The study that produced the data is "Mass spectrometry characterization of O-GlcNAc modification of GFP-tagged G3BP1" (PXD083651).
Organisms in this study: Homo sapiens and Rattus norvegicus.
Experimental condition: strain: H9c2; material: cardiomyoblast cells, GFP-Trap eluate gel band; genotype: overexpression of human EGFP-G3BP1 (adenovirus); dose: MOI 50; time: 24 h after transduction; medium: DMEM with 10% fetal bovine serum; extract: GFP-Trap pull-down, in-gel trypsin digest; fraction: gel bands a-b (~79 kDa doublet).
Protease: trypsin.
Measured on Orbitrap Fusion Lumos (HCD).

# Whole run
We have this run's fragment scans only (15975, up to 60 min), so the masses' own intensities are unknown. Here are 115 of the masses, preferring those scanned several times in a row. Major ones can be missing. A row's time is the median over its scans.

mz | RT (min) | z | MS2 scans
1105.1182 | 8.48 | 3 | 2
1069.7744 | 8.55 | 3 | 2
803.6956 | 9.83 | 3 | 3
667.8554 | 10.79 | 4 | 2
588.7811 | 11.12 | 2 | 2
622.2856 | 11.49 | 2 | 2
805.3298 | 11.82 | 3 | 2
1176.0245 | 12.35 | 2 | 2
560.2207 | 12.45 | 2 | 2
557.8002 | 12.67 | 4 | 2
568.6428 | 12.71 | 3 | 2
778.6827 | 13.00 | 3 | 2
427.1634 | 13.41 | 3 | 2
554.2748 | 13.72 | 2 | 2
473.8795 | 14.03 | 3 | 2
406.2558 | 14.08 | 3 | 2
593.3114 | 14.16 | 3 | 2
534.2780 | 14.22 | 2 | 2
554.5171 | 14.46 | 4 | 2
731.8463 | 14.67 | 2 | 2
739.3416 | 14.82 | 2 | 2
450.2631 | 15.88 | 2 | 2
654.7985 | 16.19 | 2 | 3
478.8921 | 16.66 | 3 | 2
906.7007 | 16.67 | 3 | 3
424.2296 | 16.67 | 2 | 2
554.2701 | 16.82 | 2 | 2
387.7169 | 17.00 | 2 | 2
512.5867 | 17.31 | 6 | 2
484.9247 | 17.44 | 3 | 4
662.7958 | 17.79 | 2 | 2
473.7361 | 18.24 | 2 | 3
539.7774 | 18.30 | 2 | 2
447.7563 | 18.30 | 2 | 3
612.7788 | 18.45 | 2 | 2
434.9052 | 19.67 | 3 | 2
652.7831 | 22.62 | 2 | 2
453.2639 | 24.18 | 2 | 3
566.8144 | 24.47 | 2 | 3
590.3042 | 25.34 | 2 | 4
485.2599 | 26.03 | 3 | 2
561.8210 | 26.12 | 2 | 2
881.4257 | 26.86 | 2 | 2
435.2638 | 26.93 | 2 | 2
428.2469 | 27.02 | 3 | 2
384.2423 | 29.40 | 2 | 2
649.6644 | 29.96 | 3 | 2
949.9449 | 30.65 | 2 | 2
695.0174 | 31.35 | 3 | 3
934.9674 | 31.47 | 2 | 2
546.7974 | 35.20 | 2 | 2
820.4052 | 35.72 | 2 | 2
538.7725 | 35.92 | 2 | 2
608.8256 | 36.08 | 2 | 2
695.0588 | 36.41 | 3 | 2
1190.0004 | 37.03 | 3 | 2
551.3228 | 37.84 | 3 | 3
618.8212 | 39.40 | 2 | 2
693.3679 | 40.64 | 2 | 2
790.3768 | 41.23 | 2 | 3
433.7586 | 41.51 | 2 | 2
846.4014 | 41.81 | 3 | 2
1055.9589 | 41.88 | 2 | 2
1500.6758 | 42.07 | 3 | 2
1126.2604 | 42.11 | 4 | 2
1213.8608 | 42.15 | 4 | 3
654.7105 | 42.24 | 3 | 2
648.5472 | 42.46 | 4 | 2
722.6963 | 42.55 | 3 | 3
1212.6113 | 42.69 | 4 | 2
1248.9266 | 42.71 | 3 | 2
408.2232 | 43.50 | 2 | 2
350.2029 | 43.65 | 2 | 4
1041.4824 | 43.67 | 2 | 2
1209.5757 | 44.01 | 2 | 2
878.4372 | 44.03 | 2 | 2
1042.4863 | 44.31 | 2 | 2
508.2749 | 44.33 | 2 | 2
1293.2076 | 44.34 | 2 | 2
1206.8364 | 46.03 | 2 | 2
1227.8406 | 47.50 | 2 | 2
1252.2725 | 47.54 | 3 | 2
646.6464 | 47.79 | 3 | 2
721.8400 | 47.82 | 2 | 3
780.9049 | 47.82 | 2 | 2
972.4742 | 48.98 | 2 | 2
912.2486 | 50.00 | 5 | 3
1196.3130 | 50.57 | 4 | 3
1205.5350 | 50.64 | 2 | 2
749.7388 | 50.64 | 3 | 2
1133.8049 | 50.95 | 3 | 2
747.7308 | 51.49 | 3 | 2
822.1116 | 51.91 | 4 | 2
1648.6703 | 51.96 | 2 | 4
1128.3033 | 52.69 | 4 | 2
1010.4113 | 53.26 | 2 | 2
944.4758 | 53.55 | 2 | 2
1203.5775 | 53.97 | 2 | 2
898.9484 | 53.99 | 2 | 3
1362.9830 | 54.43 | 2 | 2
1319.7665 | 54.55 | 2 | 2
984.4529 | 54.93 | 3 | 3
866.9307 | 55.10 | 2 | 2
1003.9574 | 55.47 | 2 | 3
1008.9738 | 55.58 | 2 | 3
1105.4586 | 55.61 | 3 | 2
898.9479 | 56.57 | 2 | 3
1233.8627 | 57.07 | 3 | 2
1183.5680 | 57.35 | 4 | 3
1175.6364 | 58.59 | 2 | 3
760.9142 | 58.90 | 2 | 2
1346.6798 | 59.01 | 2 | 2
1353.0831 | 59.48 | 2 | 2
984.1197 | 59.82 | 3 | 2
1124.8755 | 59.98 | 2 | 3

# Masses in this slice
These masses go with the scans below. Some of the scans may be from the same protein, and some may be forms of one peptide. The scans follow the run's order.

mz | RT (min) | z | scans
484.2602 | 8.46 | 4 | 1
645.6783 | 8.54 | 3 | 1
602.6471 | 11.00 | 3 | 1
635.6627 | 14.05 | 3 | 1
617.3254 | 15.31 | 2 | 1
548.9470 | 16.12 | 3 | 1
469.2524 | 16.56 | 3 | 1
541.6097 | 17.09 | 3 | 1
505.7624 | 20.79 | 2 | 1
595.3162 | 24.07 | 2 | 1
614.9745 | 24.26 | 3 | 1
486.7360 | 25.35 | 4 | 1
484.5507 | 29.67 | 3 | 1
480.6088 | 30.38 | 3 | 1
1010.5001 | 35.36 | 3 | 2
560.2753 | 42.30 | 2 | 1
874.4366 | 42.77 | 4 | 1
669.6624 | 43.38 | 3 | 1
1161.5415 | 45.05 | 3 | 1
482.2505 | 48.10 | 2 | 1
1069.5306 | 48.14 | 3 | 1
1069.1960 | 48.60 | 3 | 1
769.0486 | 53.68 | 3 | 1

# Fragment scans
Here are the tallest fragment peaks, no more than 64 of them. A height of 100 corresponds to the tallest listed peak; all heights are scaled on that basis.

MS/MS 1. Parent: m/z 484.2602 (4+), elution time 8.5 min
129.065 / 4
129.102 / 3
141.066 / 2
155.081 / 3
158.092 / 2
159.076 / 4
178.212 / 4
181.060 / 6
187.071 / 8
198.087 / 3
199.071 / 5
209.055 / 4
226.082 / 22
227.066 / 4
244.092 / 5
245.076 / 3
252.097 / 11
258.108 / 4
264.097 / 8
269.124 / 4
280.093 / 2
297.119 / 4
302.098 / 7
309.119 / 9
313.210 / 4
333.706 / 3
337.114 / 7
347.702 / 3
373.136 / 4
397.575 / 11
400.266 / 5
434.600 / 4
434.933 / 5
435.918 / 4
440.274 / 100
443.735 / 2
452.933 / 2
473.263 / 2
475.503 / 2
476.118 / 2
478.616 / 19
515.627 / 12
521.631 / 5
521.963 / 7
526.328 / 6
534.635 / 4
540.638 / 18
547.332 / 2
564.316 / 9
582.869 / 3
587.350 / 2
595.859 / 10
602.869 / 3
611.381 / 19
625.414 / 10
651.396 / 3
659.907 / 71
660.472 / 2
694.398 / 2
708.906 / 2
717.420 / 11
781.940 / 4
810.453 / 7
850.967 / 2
Annotation: 400.266 y3+; 625.414 y5+; 313.210 y5++; 526.328 y9++; 582.869 y10++; 611.381 y11++; 659.907 y12++; 440.274 y12+++; 717.420 y13++; 478.616 y13+++; 781.940 y14++; 521.631 y14+++; 810.453 y15++; 540.638 y15+++; 564.316 y16+++; 244.092 b2+; 129.102 y1-H2O+; 602.869 y11-NH3++; 651.396 y12-NH3++; 708.906 y13-NH3++; 226.082 b2-H2O+; 227.066 b2-NH3+; 297.119 b3-H2O+; 129.065 int AG; 155.081 int PG; 159.076 int GE-CO; 187.071 int GE; 245.076 int ED; 258.108 int AGE; 302.098 int GED; 373.136 int AGED; 521.963 y14+++ isotope
Best hit: ENAGEDPGLARQAPKPRK - 99%
Source protein: Dermcidin (DCD, P81605, Homo sapiens), a common contaminant

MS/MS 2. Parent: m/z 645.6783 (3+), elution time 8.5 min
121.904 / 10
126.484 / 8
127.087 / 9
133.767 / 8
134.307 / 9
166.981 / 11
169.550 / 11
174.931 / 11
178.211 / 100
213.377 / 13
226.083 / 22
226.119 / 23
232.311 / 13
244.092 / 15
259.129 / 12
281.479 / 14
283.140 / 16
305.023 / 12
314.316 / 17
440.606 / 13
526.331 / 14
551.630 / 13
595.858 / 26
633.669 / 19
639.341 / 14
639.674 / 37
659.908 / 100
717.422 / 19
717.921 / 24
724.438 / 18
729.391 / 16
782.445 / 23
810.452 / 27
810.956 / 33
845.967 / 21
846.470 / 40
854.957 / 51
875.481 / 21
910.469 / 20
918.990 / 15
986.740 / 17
Annotation: 526.331 y9++; 659.908 y12++; 717.422 y13++; 810.452 y15++; 845.967 y16++; 244.092 b2+; 226.083 b2-H2O+; 639.341 prec-H2O+++; 639.674 prec-NH3+++; 717.921 y13++ isotope; 810.956 y15++ isotope; 846.470 y16++ isotope
Best hit: ENAGEDPGLARQAPKPRK via the M+1 peak - 90%
Source protein: Dermcidin (DCD, P81605, Homo sapiens), a common contaminant

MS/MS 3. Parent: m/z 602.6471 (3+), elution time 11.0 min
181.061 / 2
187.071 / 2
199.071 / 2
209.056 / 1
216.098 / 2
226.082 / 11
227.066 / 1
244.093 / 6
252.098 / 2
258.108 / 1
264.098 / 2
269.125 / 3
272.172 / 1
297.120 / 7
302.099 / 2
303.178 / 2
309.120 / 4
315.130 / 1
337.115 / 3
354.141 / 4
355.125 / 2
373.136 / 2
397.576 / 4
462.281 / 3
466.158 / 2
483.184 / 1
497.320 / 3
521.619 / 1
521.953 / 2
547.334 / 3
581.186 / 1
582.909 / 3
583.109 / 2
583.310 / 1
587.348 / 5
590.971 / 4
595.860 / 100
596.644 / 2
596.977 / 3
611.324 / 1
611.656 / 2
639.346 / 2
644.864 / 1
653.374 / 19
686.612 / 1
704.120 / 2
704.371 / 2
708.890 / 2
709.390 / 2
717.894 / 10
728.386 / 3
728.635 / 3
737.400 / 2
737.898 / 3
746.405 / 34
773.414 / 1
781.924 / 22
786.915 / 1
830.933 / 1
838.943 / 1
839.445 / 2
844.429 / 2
Relative to scan 1, this peptide measures about 128.09 Da lighter. Shared peaks include that scan's b2+. Shifted by that mass, divided by the ion's charge: scan 1's y3+ to 272.172 (y2+ here), y5+ to 497.320 (y4+ here), y9++ to 462.281 (y8++ here), y11++ to 547.334 (y10++ here), y12++ to 595.860 (y11++ here).
Annotation: 272.172 y2+; 497.320 y4+; 462.281 y8++; 547.334 y10++; 595.860 y11++; 653.374 y12++; 717.894 y13++; 746.405 y14++; 781.924 y15++; 521.619 y15+++; 838.943 y16++; 244.093 b2+; 315.130 b3+; 587.348 y11-NH3++; 644.864 y12-NH3++; 708.890 y13-H2O++; 737.400 y14-H2O++; 737.898 y14-NH3++; 773.414 y15-NH3++; 226.082 b2-H2O+; 227.066 b2-NH3+; 297.120 b3-H2O+; 354.141 b4-H2O+; 355.125 b4-NH3+; 483.184 b5-H2O+; 216.098 a2+; 596.644 prec-H2O+++; 596.977 prec-NH3+++; 187.071 int GE; 258.108 int AGE; 302.099 int GED; 373.136 int AGED; 521.953 y15+++ isotope; 709.390 y13-H2O++ isotope; 839.445 y16++ isotope
Best hit: ENAGEDPGLARQAPKPR - 99%
Source protein: Dermcidin (DCD, P81605, Homo sapiens), a common contaminant

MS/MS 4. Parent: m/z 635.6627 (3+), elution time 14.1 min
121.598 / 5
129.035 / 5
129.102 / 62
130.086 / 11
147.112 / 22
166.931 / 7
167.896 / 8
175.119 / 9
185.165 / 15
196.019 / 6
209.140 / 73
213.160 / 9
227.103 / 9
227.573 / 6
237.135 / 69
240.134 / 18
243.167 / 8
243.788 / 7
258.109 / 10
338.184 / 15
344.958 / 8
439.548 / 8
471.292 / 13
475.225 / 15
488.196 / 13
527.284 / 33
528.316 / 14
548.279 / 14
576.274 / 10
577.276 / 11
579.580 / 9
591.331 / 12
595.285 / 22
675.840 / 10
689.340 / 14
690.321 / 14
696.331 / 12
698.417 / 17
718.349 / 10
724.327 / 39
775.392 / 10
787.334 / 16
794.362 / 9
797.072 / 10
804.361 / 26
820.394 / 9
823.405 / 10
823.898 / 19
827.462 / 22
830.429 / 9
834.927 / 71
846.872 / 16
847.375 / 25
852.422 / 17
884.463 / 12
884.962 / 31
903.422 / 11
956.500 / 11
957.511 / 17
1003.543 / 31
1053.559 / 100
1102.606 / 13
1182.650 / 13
Annotation: 147.112 y1+; 471.292 y4+; 528.316 y5+; 698.417 y7+; 827.462 y8+; 956.500 y9+; 1053.559 y10+; 527.284 y10++; 591.331 y11++; 834.927 y15++; 884.463 y16++; 237.135 b2+; 338.184 b3+; 595.285 b5+; 724.327 b6+; 852.422 b7+; 689.340 b12++; 823.405 b15++; 129.102 y1-H2O+; 130.086 y1-NH3+; 243.167 y2-NH3+; 775.392 y14-H2O++; 577.276 b5-H2O+; 209.140 a2+; 696.331 a6+; 227.103 int PE; 258.109 int EQ; 488.196 int TEQE
Best hit: HVTEQEKPEEGLGPNIK - 99%
Source protein: dolichyl-diphosphooligosaccharide--protein glycotransferase (Stt3b, A0ABK0L9F4, Rattus norvegicus)

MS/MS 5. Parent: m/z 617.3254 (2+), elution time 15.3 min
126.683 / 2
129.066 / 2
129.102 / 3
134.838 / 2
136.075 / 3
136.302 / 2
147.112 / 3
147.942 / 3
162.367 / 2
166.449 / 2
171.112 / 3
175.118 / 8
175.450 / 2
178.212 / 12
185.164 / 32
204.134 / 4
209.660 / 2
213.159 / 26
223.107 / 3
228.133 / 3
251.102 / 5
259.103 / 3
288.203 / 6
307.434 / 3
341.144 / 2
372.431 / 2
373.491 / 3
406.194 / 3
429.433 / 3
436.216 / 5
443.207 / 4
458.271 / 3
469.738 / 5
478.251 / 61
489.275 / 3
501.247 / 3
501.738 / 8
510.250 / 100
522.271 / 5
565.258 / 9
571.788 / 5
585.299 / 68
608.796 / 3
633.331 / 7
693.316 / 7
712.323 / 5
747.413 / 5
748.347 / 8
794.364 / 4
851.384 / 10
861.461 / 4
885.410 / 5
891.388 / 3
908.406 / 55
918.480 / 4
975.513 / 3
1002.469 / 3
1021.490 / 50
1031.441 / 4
Annotation: 175.118 y1+; 436.216 y4+; 565.258 y5+; 693.316 y6+; 794.364 y7+; 851.384 y8+; 908.406 y9+; 1021.490 y10+; 213.159 b2+; 891.388 y9-NH3+; 185.164 a2+; 228.133 int IGG
Best hit: LVIGGTQESSSR - 99%
Source protein: RGD1309543 protein (Ppp1r18, G3V629, Rattus norvegicus)

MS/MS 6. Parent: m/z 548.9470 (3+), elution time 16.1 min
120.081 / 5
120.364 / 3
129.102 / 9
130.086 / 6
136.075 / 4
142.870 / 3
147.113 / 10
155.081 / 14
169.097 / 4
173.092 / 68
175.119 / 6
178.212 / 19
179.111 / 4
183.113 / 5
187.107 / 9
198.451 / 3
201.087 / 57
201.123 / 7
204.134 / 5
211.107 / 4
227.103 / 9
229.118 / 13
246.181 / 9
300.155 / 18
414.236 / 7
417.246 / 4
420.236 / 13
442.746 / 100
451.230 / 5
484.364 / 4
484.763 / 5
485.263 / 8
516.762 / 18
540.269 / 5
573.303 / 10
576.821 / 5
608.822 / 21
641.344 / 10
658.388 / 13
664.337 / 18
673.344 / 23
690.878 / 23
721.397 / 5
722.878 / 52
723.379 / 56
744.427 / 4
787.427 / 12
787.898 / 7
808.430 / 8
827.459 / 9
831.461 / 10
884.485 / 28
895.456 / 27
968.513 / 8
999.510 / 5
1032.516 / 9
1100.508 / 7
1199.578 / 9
Annotation: 147.113 y1+; 246.181 y2+; 721.397 y7+; 808.430 y8+; 895.456 y9+; 1032.516 y10+; 516.762 y10++; 573.303 y11++; 608.822 y12++; 673.344 y13++; 722.878 y14++; 201.087 b2+; 300.155 b3+; 129.102 y1-H2O+; 130.086 y1-NH3+; 744.427 y8-CH4SO+; 831.461 y9-CH4SO+; 968.513 y10-CH4SO+; 484.763 y10-CH4SO++; 576.821 y12-CH4SO++; 641.344 y13-CH4SO++; 664.337 y13-H2O++; 690.878 y14-CH4SO++; 173.092 a2+; 201.123 int EV-CO; 211.107 int EV-H2O; 229.118 int EV; 451.230 int EALH; 723.379 y14++ isotope
Best hit: AEVEALHSSGM(ox)TAVVK - 99%
Source protein: Tudor domain-containing protein 3 (TDRD3, Q9H7E2, Homo sapiens)

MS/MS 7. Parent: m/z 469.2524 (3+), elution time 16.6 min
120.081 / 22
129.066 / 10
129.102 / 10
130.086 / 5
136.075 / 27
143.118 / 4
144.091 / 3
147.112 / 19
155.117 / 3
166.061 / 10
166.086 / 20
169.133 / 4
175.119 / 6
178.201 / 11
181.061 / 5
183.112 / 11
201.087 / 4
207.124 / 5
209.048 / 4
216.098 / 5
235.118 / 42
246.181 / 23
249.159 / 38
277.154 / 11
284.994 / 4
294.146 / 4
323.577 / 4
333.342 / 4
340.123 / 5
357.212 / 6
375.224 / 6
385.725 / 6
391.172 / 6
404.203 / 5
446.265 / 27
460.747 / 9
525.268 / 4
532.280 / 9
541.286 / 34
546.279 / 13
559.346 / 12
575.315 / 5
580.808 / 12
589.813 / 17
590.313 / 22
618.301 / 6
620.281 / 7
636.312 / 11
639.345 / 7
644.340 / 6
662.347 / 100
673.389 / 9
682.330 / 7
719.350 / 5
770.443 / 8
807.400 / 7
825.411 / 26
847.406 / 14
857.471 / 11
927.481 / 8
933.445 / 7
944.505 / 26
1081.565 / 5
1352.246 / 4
Annotation: 147.112 y1+; 246.181 y2+; 375.224 y3+; 446.265 y4+; 559.346 y5+; 673.389 y6+; 770.443 y7+; 385.725 y7++; 857.471 y8+; 944.505 y9+; 1081.565 y10+; 541.286 y10++; 589.813 y11++; 639.345 y12++; 129.066 b2+; 636.312 b7+; 847.406 b9+; 129.102 y1-H2O+; 130.086 y1-NH3+; 357.212 y3-H2O+; 927.481 y9-NH3+; 532.280 y10-H2O++; 580.808 y11-H2O++; 618.301 b7-H2O+; 525.268 int PNLAE; 620.281 int PHSSPN; 590.313 y11++ isotope
Best hit: GAVPHSSPNLAEVK - 99%
Source protein: Protein deacetylase HDAC6 (Hdac6, A0A8I6GM68, Rattus norvegicus)

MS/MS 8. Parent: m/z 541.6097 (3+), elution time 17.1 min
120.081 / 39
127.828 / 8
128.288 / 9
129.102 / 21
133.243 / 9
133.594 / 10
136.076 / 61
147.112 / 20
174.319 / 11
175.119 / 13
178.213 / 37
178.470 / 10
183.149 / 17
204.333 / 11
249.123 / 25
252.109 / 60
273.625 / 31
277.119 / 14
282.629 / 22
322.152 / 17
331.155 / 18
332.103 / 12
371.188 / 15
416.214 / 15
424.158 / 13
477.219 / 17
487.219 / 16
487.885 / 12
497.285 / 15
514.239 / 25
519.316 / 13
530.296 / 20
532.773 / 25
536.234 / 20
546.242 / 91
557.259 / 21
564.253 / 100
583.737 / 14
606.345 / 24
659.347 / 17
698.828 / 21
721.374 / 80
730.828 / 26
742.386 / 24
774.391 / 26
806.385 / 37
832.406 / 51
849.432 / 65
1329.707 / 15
Annotation: 147.112 y1+; 519.316 y5+; 606.345 y6+; 721.374 y7+; 849.432 y8+; 530.296 y10++; 252.109 b2+; 477.219 b4+; 564.253 b5+; 282.629 b5++; 331.155 b6++; 774.391 b7+; 129.102 y1-H2O+; 832.406 y8-NH3+; 416.214 y8-H2O++; 546.242 b5-H2O+; 273.625 b5-H2O++; 322.152 b6-H2O++
Best hit: HNPQSPLQDSSATLK - 99%
Source protein: Protein deacetylase HDAC6 (Hdac6, A0A8I6GM68, Rattus norvegicus)

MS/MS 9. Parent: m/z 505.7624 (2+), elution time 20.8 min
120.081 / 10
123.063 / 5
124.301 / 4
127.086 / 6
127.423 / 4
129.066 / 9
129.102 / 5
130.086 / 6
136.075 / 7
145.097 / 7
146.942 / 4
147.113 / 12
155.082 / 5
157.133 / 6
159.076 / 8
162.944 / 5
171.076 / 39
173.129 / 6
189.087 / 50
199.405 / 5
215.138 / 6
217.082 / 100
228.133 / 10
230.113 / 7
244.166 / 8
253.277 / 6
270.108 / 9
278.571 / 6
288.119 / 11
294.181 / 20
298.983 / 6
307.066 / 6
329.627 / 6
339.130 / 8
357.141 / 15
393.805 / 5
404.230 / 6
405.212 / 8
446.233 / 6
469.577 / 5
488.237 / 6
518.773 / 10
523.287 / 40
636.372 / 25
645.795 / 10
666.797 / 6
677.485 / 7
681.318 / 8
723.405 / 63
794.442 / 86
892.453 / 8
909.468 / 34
Annotation: 147.113 y1+; 294.181 y2+; 523.287 y4+; 636.372 y5+; 723.405 y6+; 794.442 y7+; 909.468 y8+; 217.082 b2+; 288.119 b3+; 488.237 b5+; 129.102 y1-H2O+; 130.086 y1-NH3+; 404.230 y3-H2O+; 405.212 y3-NH3+; 446.233 y8-H2O++; 270.108 b3-H2O+; 357.141 b4-H2O+; 189.087 a2+; 159.076 int AS; 215.138 int LT; 230.113 int TQ; 120.081 imm F
Best hit: TDASLTQFK - 99%
Source protein: tRNA (guanine(27)-N(2))-dimethyltransferase (Trmt1l, Q496Z9, Rattus norvegicus)

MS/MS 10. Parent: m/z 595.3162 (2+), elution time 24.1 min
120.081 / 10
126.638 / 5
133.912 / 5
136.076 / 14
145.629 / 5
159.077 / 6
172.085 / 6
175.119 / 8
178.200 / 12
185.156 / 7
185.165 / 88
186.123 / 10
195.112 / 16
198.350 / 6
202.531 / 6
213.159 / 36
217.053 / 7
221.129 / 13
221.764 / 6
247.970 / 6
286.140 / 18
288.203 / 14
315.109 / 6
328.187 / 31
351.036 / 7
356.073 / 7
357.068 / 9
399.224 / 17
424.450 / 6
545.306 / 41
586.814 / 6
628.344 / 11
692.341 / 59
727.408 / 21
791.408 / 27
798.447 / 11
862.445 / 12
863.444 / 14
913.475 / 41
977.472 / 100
Annotation: 175.119 y1+; 288.203 y2+; 545.306 y5+; 692.341 y6+; 791.408 y7+; 862.445 y8+; 977.472 y9+; 213.159 b2+; 328.187 b3+; 399.224 b4+; 628.344 y6-CH4SO+; 727.408 y7-CH4SO+; 798.447 y8-CH4SO+; 913.475 y9-CH4SO+; 185.165 a2+; 286.140 int VDA; 863.444 y8+ isotope
Best hit: LVDAVM(ox)GAEIR - 99%
Source protein: Protein deacetylase HDAC6 (Hdac6, A0A8I6GM68, Rattus norvegicus)

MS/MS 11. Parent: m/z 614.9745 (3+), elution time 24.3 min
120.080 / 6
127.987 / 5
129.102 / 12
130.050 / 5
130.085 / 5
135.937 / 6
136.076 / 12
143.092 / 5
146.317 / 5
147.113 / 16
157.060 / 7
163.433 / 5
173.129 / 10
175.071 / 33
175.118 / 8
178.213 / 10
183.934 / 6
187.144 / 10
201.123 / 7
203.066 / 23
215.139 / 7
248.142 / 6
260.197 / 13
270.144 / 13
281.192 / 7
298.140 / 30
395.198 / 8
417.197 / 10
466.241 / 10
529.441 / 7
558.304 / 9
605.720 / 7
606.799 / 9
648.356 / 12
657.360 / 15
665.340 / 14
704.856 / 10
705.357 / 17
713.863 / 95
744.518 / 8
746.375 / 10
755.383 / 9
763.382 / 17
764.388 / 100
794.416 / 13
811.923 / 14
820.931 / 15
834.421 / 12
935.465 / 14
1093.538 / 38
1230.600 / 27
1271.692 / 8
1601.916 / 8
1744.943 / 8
Annotation: 147.113 y1+; 260.197 y2+; 648.356 y6+; 763.382 y7+; 834.421 y8+; 935.465 y9+; 1093.538 y11+; 1230.600 y12+; 665.340 y13++; 713.863 y14++; 764.388 y15++; 820.931 y16++; 203.066 b2+; 417.197 b4+; 129.102 y1-H2O+; 130.085 y1-NH3+; 215.139 y4-NH3++; 606.799 y12-H2O++; 704.856 y14-H2O++; 705.357 y14-NH3++; 755.383 y15-H2O++; 811.923 y16-H2O++; 298.140 b3-H2O+; 395.198 b8-H2O++; 175.071 a2+; 173.129 int SL-CO; 201.123 int SL
Best hit: DSLTPVHGTTADSDSVLK - 99%
Source protein: Band 4.1-like protein 5 (Epb41l5, Q5FVG2, Rattus norvegicus)

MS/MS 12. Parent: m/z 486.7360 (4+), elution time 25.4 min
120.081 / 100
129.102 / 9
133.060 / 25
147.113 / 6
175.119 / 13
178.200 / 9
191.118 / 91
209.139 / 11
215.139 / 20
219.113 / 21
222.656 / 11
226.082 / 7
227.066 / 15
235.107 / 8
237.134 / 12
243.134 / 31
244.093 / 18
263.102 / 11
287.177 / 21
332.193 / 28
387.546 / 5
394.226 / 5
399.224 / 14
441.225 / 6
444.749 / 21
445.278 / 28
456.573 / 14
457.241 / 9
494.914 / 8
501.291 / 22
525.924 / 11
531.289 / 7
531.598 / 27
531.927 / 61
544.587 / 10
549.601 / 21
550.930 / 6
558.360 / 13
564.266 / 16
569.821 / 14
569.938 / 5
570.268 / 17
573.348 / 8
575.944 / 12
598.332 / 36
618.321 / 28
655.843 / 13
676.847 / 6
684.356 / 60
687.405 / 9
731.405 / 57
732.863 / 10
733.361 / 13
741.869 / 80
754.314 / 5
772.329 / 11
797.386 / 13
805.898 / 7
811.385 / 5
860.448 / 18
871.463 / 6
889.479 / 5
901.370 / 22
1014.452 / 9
Annotation: 175.119 y1+; 222.656 y3++; 573.348 y4+; 287.177 y4++; 394.226 y6++; 444.749 y7++; 501.291 y8++; 569.821 y9++; 598.332 y10++; 399.224 y10+++; 655.843 y11++; 684.356 y12++; 456.573 y12+++; 741.869 y13++; 494.914 y13+++; 805.898 y14++; 575.944 y15+++; 219.113 b2+; 871.463 y7-NH3+; 732.863 y13-H2O++; 733.361 y13-NH3++; 797.386 y14-NH3++; 191.118 a2+; 215.139 int IT; 235.107 int FD-CO; 243.134 int EL; 244.093 int DQ; 263.102 int FD; 120.081 imm F
Best hit: AFDQDGDGHITVDELRR - 99%
Source protein: Calmodulin-like protein 5 (CALML5, Q9NZT1, Homo sapiens), a common contaminant

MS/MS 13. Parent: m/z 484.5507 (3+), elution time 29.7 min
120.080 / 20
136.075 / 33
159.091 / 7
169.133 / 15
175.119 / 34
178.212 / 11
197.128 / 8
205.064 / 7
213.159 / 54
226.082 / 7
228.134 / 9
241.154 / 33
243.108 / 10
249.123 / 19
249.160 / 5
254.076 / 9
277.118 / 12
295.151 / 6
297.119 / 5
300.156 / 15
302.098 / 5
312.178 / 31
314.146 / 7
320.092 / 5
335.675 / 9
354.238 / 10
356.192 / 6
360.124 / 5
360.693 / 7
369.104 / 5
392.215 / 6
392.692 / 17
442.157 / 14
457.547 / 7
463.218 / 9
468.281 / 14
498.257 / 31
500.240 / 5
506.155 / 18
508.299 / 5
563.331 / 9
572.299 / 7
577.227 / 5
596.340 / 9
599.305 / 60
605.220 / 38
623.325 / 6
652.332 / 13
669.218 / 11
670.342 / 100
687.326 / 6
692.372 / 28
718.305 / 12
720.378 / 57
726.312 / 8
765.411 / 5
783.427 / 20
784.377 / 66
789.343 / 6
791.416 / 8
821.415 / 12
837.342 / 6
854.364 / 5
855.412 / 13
Annotation: 175.119 y1+; 312.178 y2+; 498.257 y3+; 599.305 y4+; 300.156 y4++; 670.342 y5+; 335.675 y5++; 783.427 y6+; 392.215 y6++; 205.064 b2+; 320.092 b3+; 506.155 b5+; 669.218 b6+; 295.151 y2-NH3+; 652.332 y5-H2O+; 765.411 y6-H2O+; 442.157 b5-CH4SO+; 605.220 b6-CH4SO+; 718.305 b7-CH4SO+; 789.343 b8-CH4SO+; 463.218 prec-CH4SO+++; 302.098 int DAD; 136.075 imm Y; 159.091 imm W
Best hit: M(ox)GDADYLATWHR - 99%
Source protein: Protein deacetylase HDAC6 (Hdac6, A0A8I6GM68, Rattus norvegicus)

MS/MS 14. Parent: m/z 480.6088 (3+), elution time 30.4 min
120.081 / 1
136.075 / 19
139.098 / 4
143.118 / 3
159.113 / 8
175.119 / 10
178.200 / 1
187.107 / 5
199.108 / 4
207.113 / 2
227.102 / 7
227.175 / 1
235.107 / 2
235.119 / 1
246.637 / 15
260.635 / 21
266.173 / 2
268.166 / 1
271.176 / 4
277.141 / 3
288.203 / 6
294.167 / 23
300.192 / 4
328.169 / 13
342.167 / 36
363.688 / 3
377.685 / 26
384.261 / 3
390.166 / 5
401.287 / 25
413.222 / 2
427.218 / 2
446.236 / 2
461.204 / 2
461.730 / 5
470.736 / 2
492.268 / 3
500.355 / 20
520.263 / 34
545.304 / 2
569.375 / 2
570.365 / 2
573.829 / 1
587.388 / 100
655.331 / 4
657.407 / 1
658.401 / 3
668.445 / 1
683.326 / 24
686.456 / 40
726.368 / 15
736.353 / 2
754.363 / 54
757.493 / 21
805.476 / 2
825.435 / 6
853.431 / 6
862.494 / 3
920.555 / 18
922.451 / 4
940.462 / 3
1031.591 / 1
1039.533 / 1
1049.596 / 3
Annotation: 175.119 y1+; 288.203 y2+; 401.287 y3+; 500.355 y4+; 587.388 y5+; 686.456 y6+; 757.493 y7+; 920.555 y8+; 1049.596 y9+; 573.829 y10++; 294.167 b2+; 520.263 b4+; 260.635 b4++; 683.326 b5+; 342.167 b5++; 754.363 b6+; 377.685 b6++; 853.431 b7+; 427.218 b7++; 940.462 b8+; 470.736 b8++; 1039.533 b9+; 271.176 y2-NH3+; 384.261 y3-NH3+; 569.375 y5-H2O+; 570.365 y5-NH3+; 668.445 y6-H2O+; 1031.591 y9-H2O+; 277.141 b2-NH3+; 187.107 b3-H2O++; 736.353 b6-H2O+; 922.451 b8-H2O+; 461.730 b8-H2O++; 266.173 a2+; 492.268 a4+; 655.331 a5+; 726.368 a6+; 825.435 a7+; 199.108 int PE-CO; 207.113 int YA-CO; 227.102 int PE; 227.175 int LL; 235.107 int YA; 235.119 int HP; 300.192 int SVL; 390.166 int PEY; 461.204 int PEYA; 136.075 imm Y
Best hit: RHPEYAVSVLLR - 99%
Source protein: Albumin (ALB, P02769, Bos taurus), a common contaminant

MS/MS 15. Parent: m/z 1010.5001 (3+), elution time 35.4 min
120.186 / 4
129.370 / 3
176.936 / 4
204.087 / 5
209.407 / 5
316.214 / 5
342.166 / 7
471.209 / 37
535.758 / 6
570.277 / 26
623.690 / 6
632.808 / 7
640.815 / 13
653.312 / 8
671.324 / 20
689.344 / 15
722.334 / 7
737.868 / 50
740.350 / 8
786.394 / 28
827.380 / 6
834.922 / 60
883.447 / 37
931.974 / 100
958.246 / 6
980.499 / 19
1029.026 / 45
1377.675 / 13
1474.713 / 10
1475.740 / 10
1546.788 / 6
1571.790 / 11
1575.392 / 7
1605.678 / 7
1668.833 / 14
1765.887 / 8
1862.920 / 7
Annotation: 640.815 y12++; 1377.675 y13+; 689.344 y13++; 737.868 y14++; 1571.790 y15+; 786.394 y15++; 1668.833 y16+; 834.922 y16++; 1765.887 y17+; 883.447 y17++; 931.974 y18++; 980.499 y19++; 1029.026 y20++; 342.166 b3+; 471.209 b4+; 570.277 b5+; 671.324 b6+; 653.312 b6-H2O+; 740.350 b7-H2O+; 827.380 b8-H2O+
Best hit: (ac)-ALDEVTSSQPPPPPPPPPPAQEAQESAPR - 40%; else none of these - 60%
Source protein: Drebrin (Dbn1, Q07266, Rattus norvegicus), if the peptide is right

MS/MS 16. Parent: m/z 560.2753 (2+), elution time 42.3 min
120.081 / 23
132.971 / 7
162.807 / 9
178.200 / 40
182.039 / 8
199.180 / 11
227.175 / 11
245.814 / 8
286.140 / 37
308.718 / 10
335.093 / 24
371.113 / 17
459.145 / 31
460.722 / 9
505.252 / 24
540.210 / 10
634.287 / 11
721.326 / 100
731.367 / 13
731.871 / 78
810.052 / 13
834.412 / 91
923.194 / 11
Annotation: 505.252 y4+; 634.287 y5+; 721.326 y6+; 834.412 y7+; 286.140 b3+; 199.180 int IL-CO; 227.175 int IL
Best hit: DGILSEWSGR - 90%
Source protein: Fam91a1 protein (Fam91a1, B2RYP3, Rattus norvegicus)

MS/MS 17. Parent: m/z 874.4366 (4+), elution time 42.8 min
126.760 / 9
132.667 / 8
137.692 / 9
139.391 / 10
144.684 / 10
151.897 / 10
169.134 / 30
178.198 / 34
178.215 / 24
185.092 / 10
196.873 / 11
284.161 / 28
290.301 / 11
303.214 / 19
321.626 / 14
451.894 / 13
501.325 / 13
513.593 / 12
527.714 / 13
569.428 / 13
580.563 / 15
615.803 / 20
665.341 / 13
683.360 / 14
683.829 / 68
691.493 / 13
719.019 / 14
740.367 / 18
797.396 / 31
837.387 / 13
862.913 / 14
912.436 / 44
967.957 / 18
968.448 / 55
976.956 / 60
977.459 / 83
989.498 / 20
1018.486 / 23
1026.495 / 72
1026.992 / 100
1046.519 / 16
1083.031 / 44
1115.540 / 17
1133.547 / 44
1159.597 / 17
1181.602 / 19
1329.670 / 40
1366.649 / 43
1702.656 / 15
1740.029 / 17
Annotation: 303.214 y2+; 683.360 y5+; 1366.649 y12+; 683.829 y12++; 740.367 y13++; 797.396 y14++; 912.436 y16++; 976.956 y17++; 1026.495 y18++; 1083.031 y19++; 185.092 b2+; 284.161 b3+; 989.498 b10+; 1133.547 b12+; 1329.670 b14+; 665.341 y5-H2O+; 967.957 y17-H2O++; 968.448 y17-NH3++; 1115.540 b12-H2O+; 977.459 y17++ isotope; 1026.992 y18++ isotope
Best hit: SPVPVTSFSSSGPVLVETENLPQNSAADQHDRK via the M+1 peak - 90%
Source protein: Band 4.1-like protein 5 (Epb41l5, Q5FVG2, Rattus norvegicus)

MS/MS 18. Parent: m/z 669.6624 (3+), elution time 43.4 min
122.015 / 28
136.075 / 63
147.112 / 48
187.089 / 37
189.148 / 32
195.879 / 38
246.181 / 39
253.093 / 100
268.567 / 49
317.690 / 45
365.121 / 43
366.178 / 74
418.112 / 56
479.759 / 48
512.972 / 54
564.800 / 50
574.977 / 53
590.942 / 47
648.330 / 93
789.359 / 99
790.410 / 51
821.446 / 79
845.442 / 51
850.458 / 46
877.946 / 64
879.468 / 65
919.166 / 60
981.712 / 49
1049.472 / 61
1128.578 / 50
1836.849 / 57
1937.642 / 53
Annotation: 147.112 y1+; 246.181 y2+; 821.446 y7+; 479.759 y8++; 877.946 y14++; 253.093 b2+; 366.178 b3+; 789.359 b6+; 1049.472 b8+; 648.330 prec-CH4SO+++; 136.075 imm Y
Best hit: DHLM(ox)LYPYHLSDIM(ox)VK - 90%
Source protein: Fam91a1 protein (Fam91a1, B2RYP3, Rattus norvegicus)

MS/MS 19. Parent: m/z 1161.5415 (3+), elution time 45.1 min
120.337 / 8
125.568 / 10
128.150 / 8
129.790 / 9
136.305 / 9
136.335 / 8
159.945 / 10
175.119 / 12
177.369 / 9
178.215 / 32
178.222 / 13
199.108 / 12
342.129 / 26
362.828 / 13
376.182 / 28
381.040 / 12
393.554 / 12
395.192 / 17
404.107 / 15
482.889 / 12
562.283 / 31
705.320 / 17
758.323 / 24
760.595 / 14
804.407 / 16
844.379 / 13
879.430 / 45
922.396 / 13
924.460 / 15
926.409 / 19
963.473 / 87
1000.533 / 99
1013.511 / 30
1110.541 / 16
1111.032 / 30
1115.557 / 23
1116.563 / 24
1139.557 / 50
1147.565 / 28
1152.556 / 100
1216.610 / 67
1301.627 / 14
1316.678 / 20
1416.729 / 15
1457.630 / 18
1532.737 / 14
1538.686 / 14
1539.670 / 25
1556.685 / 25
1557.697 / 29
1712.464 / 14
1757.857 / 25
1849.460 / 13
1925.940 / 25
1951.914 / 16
Annotation: 376.182 y3+; 562.283 y5+; 804.407 y7+; 1000.533 y9+; 1115.557 y10+; 1216.610 y11+; 1416.729 y13+; 1757.857 y16+; 879.430 y16++; 1925.940 y18+; 963.473 y18++; 1457.630 b14+; 1556.685 b15+; 1538.686 b15-H2O+; 1539.670 b15-NH3+; 199.108 int TP; 342.129 int PED; 395.192 int PAPE; 1116.563 y10+ isotope; 1557.697 b15+ isotope
Best hit: YSTPTYTGGQSEGQVPAPEDTVTDPVELSVNDK via the M+1 peak - 90%
Source protein: tRNA (guanine(27)-N(2))-dimethyltransferase (Trmt1l, Q496Z9, Rattus norvegicus)

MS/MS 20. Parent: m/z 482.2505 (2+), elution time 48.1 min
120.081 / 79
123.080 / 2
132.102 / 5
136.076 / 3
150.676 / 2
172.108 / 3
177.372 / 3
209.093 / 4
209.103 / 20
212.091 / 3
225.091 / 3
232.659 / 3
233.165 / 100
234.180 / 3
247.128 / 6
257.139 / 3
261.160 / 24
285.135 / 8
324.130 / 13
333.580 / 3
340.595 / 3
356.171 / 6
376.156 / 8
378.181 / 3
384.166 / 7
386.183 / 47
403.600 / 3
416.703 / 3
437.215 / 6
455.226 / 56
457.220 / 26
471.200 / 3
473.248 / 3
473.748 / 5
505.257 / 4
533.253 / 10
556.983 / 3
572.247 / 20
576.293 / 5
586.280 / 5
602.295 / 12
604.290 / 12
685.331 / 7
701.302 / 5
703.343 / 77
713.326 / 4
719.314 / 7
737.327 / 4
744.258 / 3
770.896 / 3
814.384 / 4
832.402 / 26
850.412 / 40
Annotation: 132.102 y1+; 247.128 y2+; 455.226 y4+; 602.295 y5+; 703.343 y6+; 850.412 y7+; 261.160 b2+; 832.402 b7+; 416.703 b7++; 437.215 y4-H2O+; 685.331 y6-H2O+; 814.384 b7-H2O+; 233.165 a2+; 473.248 prec-H2O++; 209.103 int HA; 257.139 int FH-CO; 285.135 int FH; 324.130 int HAD; 356.171 int FHA; 386.183 int TFH; 457.220 int TFHA; 471.200 int FHAD; 533.253 int FTFH; 120.081 imm F
Best hit: LFTFHADI - 99%
Source protein: Albumin (ALB, P02769, Bos taurus), a common contaminant

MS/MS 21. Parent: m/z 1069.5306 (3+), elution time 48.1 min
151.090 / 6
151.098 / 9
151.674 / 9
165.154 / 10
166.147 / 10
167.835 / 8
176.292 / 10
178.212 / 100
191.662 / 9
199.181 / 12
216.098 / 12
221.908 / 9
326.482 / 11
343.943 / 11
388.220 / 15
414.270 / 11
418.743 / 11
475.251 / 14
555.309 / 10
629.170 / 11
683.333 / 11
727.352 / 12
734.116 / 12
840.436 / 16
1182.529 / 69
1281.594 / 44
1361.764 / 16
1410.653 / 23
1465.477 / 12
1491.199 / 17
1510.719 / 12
Annotation: 388.220 y4+; 475.251 y5+; 1182.529 y12+; 1281.594 y13+; 1410.653 y14+; 1361.764 b13+; 840.436 b16-NH3++; 199.181 a2+; 216.098 int ASG
Best hit: LISQTGPVHAPIFTM(ox)SVEVDGSTFEASGPSK via the M+1 peak - 60%; else none of these - 40%
Source protein: Interleukin enhancer-binding factor 3 (Ilf3, Q9JIL3, Rattus norvegicus), if the peptide is right

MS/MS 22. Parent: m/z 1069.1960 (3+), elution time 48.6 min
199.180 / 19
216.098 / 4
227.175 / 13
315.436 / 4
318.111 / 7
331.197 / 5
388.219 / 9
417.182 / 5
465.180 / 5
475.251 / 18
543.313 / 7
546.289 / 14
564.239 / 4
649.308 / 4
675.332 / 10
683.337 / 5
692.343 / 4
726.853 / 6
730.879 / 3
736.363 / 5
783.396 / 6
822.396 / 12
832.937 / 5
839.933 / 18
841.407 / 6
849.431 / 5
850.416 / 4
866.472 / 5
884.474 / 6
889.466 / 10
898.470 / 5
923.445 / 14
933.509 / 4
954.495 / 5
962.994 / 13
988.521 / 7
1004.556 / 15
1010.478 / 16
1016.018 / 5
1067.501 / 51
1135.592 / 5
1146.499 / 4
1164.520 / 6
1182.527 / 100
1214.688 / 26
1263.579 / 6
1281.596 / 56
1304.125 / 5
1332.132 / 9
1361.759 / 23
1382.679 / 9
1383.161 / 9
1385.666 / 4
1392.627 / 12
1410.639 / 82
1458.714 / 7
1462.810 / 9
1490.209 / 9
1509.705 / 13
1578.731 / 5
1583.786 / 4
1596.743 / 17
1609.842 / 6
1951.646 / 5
Annotation: 331.197 y3+; 388.219 y4+; 475.251 y5+; 546.289 y6+; 675.332 y7+; 822.396 y8+; 923.445 y9+; 1010.478 y10+; 1067.501 y11+; 1182.527 y12+; 1281.596 y13+; 1410.639 y14+; 1509.705 y15+; 1596.743 y16+; 1332.132 y26++; 1490.209 y29++; 227.175 b2+; 543.313 b5+; 933.509 b9+; 1004.556 b10+; 1214.688 b12+; 1361.759 b13+; 1462.810 b14+; 1609.842 b15+; 898.470 b17++; 962.994 b18++; 1164.520 y12-H2O+; 1263.579 y13-H2O+; 1392.627 y14-H2O+; 1578.731 y16-H2O+; 839.933 b16-H2O++; 889.466 b17-H2O++; 199.180 a2+; 216.098 int SQ
Best hit: LISQTGPVHAPIFTM(ox)SVEVDGSTFEASGPSK - 99%
Source protein: Interleukin enhancer-binding factor 3 (Ilf3, Q9JIL3, Rattus norvegicus)

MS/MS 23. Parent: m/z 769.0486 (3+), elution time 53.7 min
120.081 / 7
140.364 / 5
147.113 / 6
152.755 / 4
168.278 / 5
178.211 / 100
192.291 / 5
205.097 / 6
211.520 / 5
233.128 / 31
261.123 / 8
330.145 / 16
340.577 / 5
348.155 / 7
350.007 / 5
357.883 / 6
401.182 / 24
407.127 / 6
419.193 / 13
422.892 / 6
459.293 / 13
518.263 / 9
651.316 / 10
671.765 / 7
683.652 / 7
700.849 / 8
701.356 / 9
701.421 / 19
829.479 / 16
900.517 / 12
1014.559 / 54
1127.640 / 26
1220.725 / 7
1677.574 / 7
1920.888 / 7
Annotation: 147.113 y1+; 459.293 y5+; 701.421 y7+; 829.479 y8+; 900.517 y9+; 1014.559 y10+; 1127.640 y11+; 261.123 b2+; 348.155 b3+; 419.193 b4+; 518.263 b5+; 330.145 b3-H2O+; 401.182 b4-H2O+; 233.128 a2+; 120.081 imm F
Best hit: (ac)-AFSAVDTDGNGTINAQELGAALK - 90%
Source protein: Calmodulin-like protein 5 (CALML5, Q9NZT1, Homo sapiens), a common contaminant

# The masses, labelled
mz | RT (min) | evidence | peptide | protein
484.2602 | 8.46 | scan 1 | ENAGEDPGLARQAPKPRK | DCD of Homo sapiens, a contaminant
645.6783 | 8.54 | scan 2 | ENAGEDPGLARQAPKPRK via the M+1 peak | DCD of Homo sapiens, a contaminant
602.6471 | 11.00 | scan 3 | ENAGEDPGLARQAPKPR | DCD of Homo sapiens, a contaminant
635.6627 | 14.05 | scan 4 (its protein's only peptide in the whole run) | HVTEQEKPEEGLGPNIK | Stt3b (rests on one peptide)
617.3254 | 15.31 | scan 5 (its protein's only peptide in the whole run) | LVIGGTQESSSR | Ppp1r18 (rests on one peptide)
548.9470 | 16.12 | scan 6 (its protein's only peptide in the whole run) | AEVEALHSSGM(ox)TAVVK | TDRD3 (rests on one peptide)
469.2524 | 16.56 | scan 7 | GAVPHSSPNLAEVK | Hdac6
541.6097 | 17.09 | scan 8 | HNPQSPLQDSSATLK | Hdac6
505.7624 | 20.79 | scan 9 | TDASLTQFK | Trmt1l
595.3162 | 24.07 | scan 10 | LVDAVM(ox)GAEIR | Hdac6
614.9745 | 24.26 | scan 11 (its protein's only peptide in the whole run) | DSLTPVHGTTADSDSVLK | Epb41l5 (rests on one peptide)
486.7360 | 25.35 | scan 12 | AFDQDGDGHITVDELRR | CALML5 of Homo sapiens, a contaminant
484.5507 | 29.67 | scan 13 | M(ox)GDADYLATWHR | Hdac6
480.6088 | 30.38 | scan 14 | RHPEYAVSVLLR | ALB of Bos taurus, a contaminant
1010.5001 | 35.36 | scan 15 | (ac)-ALDEVTSSQPPPPPPPPPPAQEAQESAPR (only a guess) | Dbn1, if the peptide is right
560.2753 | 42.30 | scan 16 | DGILSEWSGR | Fam91a1
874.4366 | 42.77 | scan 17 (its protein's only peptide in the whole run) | SPVPVTSFSSSGPVLVETENLPQNSAADQHDRK via the M+1 peak | Epb41l5 (rests on one peptide)
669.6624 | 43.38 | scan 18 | DHLM(ox)LYPYHLSDIM(ox)VK | Fam91a1
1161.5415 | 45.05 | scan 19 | YSTPTYTGGQSEGQVPAPEDTVTDPVELSVNDK via the M+1 peak | Trmt1l
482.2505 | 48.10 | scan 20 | LFTFHADI | ALB of Bos taurus, a contaminant
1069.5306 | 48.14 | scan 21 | LISQTGPVHAPIFTM(ox)SVEVDGSTFEASGPSK via the M+1 peak (uncertain) | Ilf3, if the peptide is right
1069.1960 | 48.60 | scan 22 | LISQTGPVHAPIFTM(ox)SVEVDGSTFEASGPSK | Ilf3
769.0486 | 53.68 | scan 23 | (ac)-AFSAVDTDGNGTINAQELGAALK | CALML5 of Homo sapiens, a contaminant

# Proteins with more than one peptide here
- Scans 1, 2 and 3: 2 peptides of Dermcidin (DCD, P81605, Homo sapiens), a common contaminant. These scans cover residues 43-60 of its 110 residues.
- Scans 7, 8, 10 and 13: 4 peptides of Protein deacetylase HDAC6 (Hdac6, A0A8I6GM68, Rattus norvegicus). These scans cover residues 17-31, 37-50, 193-203 and 740-751 of its 1183 residues.
- Scans 9 and 19: 2 peptides of tRNA (guanine(27)-N(2))-dimethyltransferase (Trmt1l, Q496Z9, Rattus norvegicus). These scans cover residues 668-676 and 682-714 of its 723 residues.
- Scans 11 and 17: 2 peptides of Band 4.1-like protein 5 (Epb41l5, Q5FVG2, Rattus norvegicus). These scans cover residues 412-444 and 610-627 of its 731 residues.
- Scans 12 and 23: 2 peptides of Calmodulin-like protein 5 (CALML5, Q9NZT1, Homo sapiens), a common contaminant. These scans cover residues 16-38 and 89-105 of its 146 residues.
- Scans 14 and 20: 2 peptides of Albumin (ALB, P02769, Bos taurus), a common contaminant. These scans cover residues 360-371 and 529-536 of its 607 residues.
- Scans 16 and 18: 2 peptides of Fam91a1 protein (Fam91a1, B2RYP3, Rattus norvegicus). These scans cover residues 73-88 and 816-825 of its 838 residues.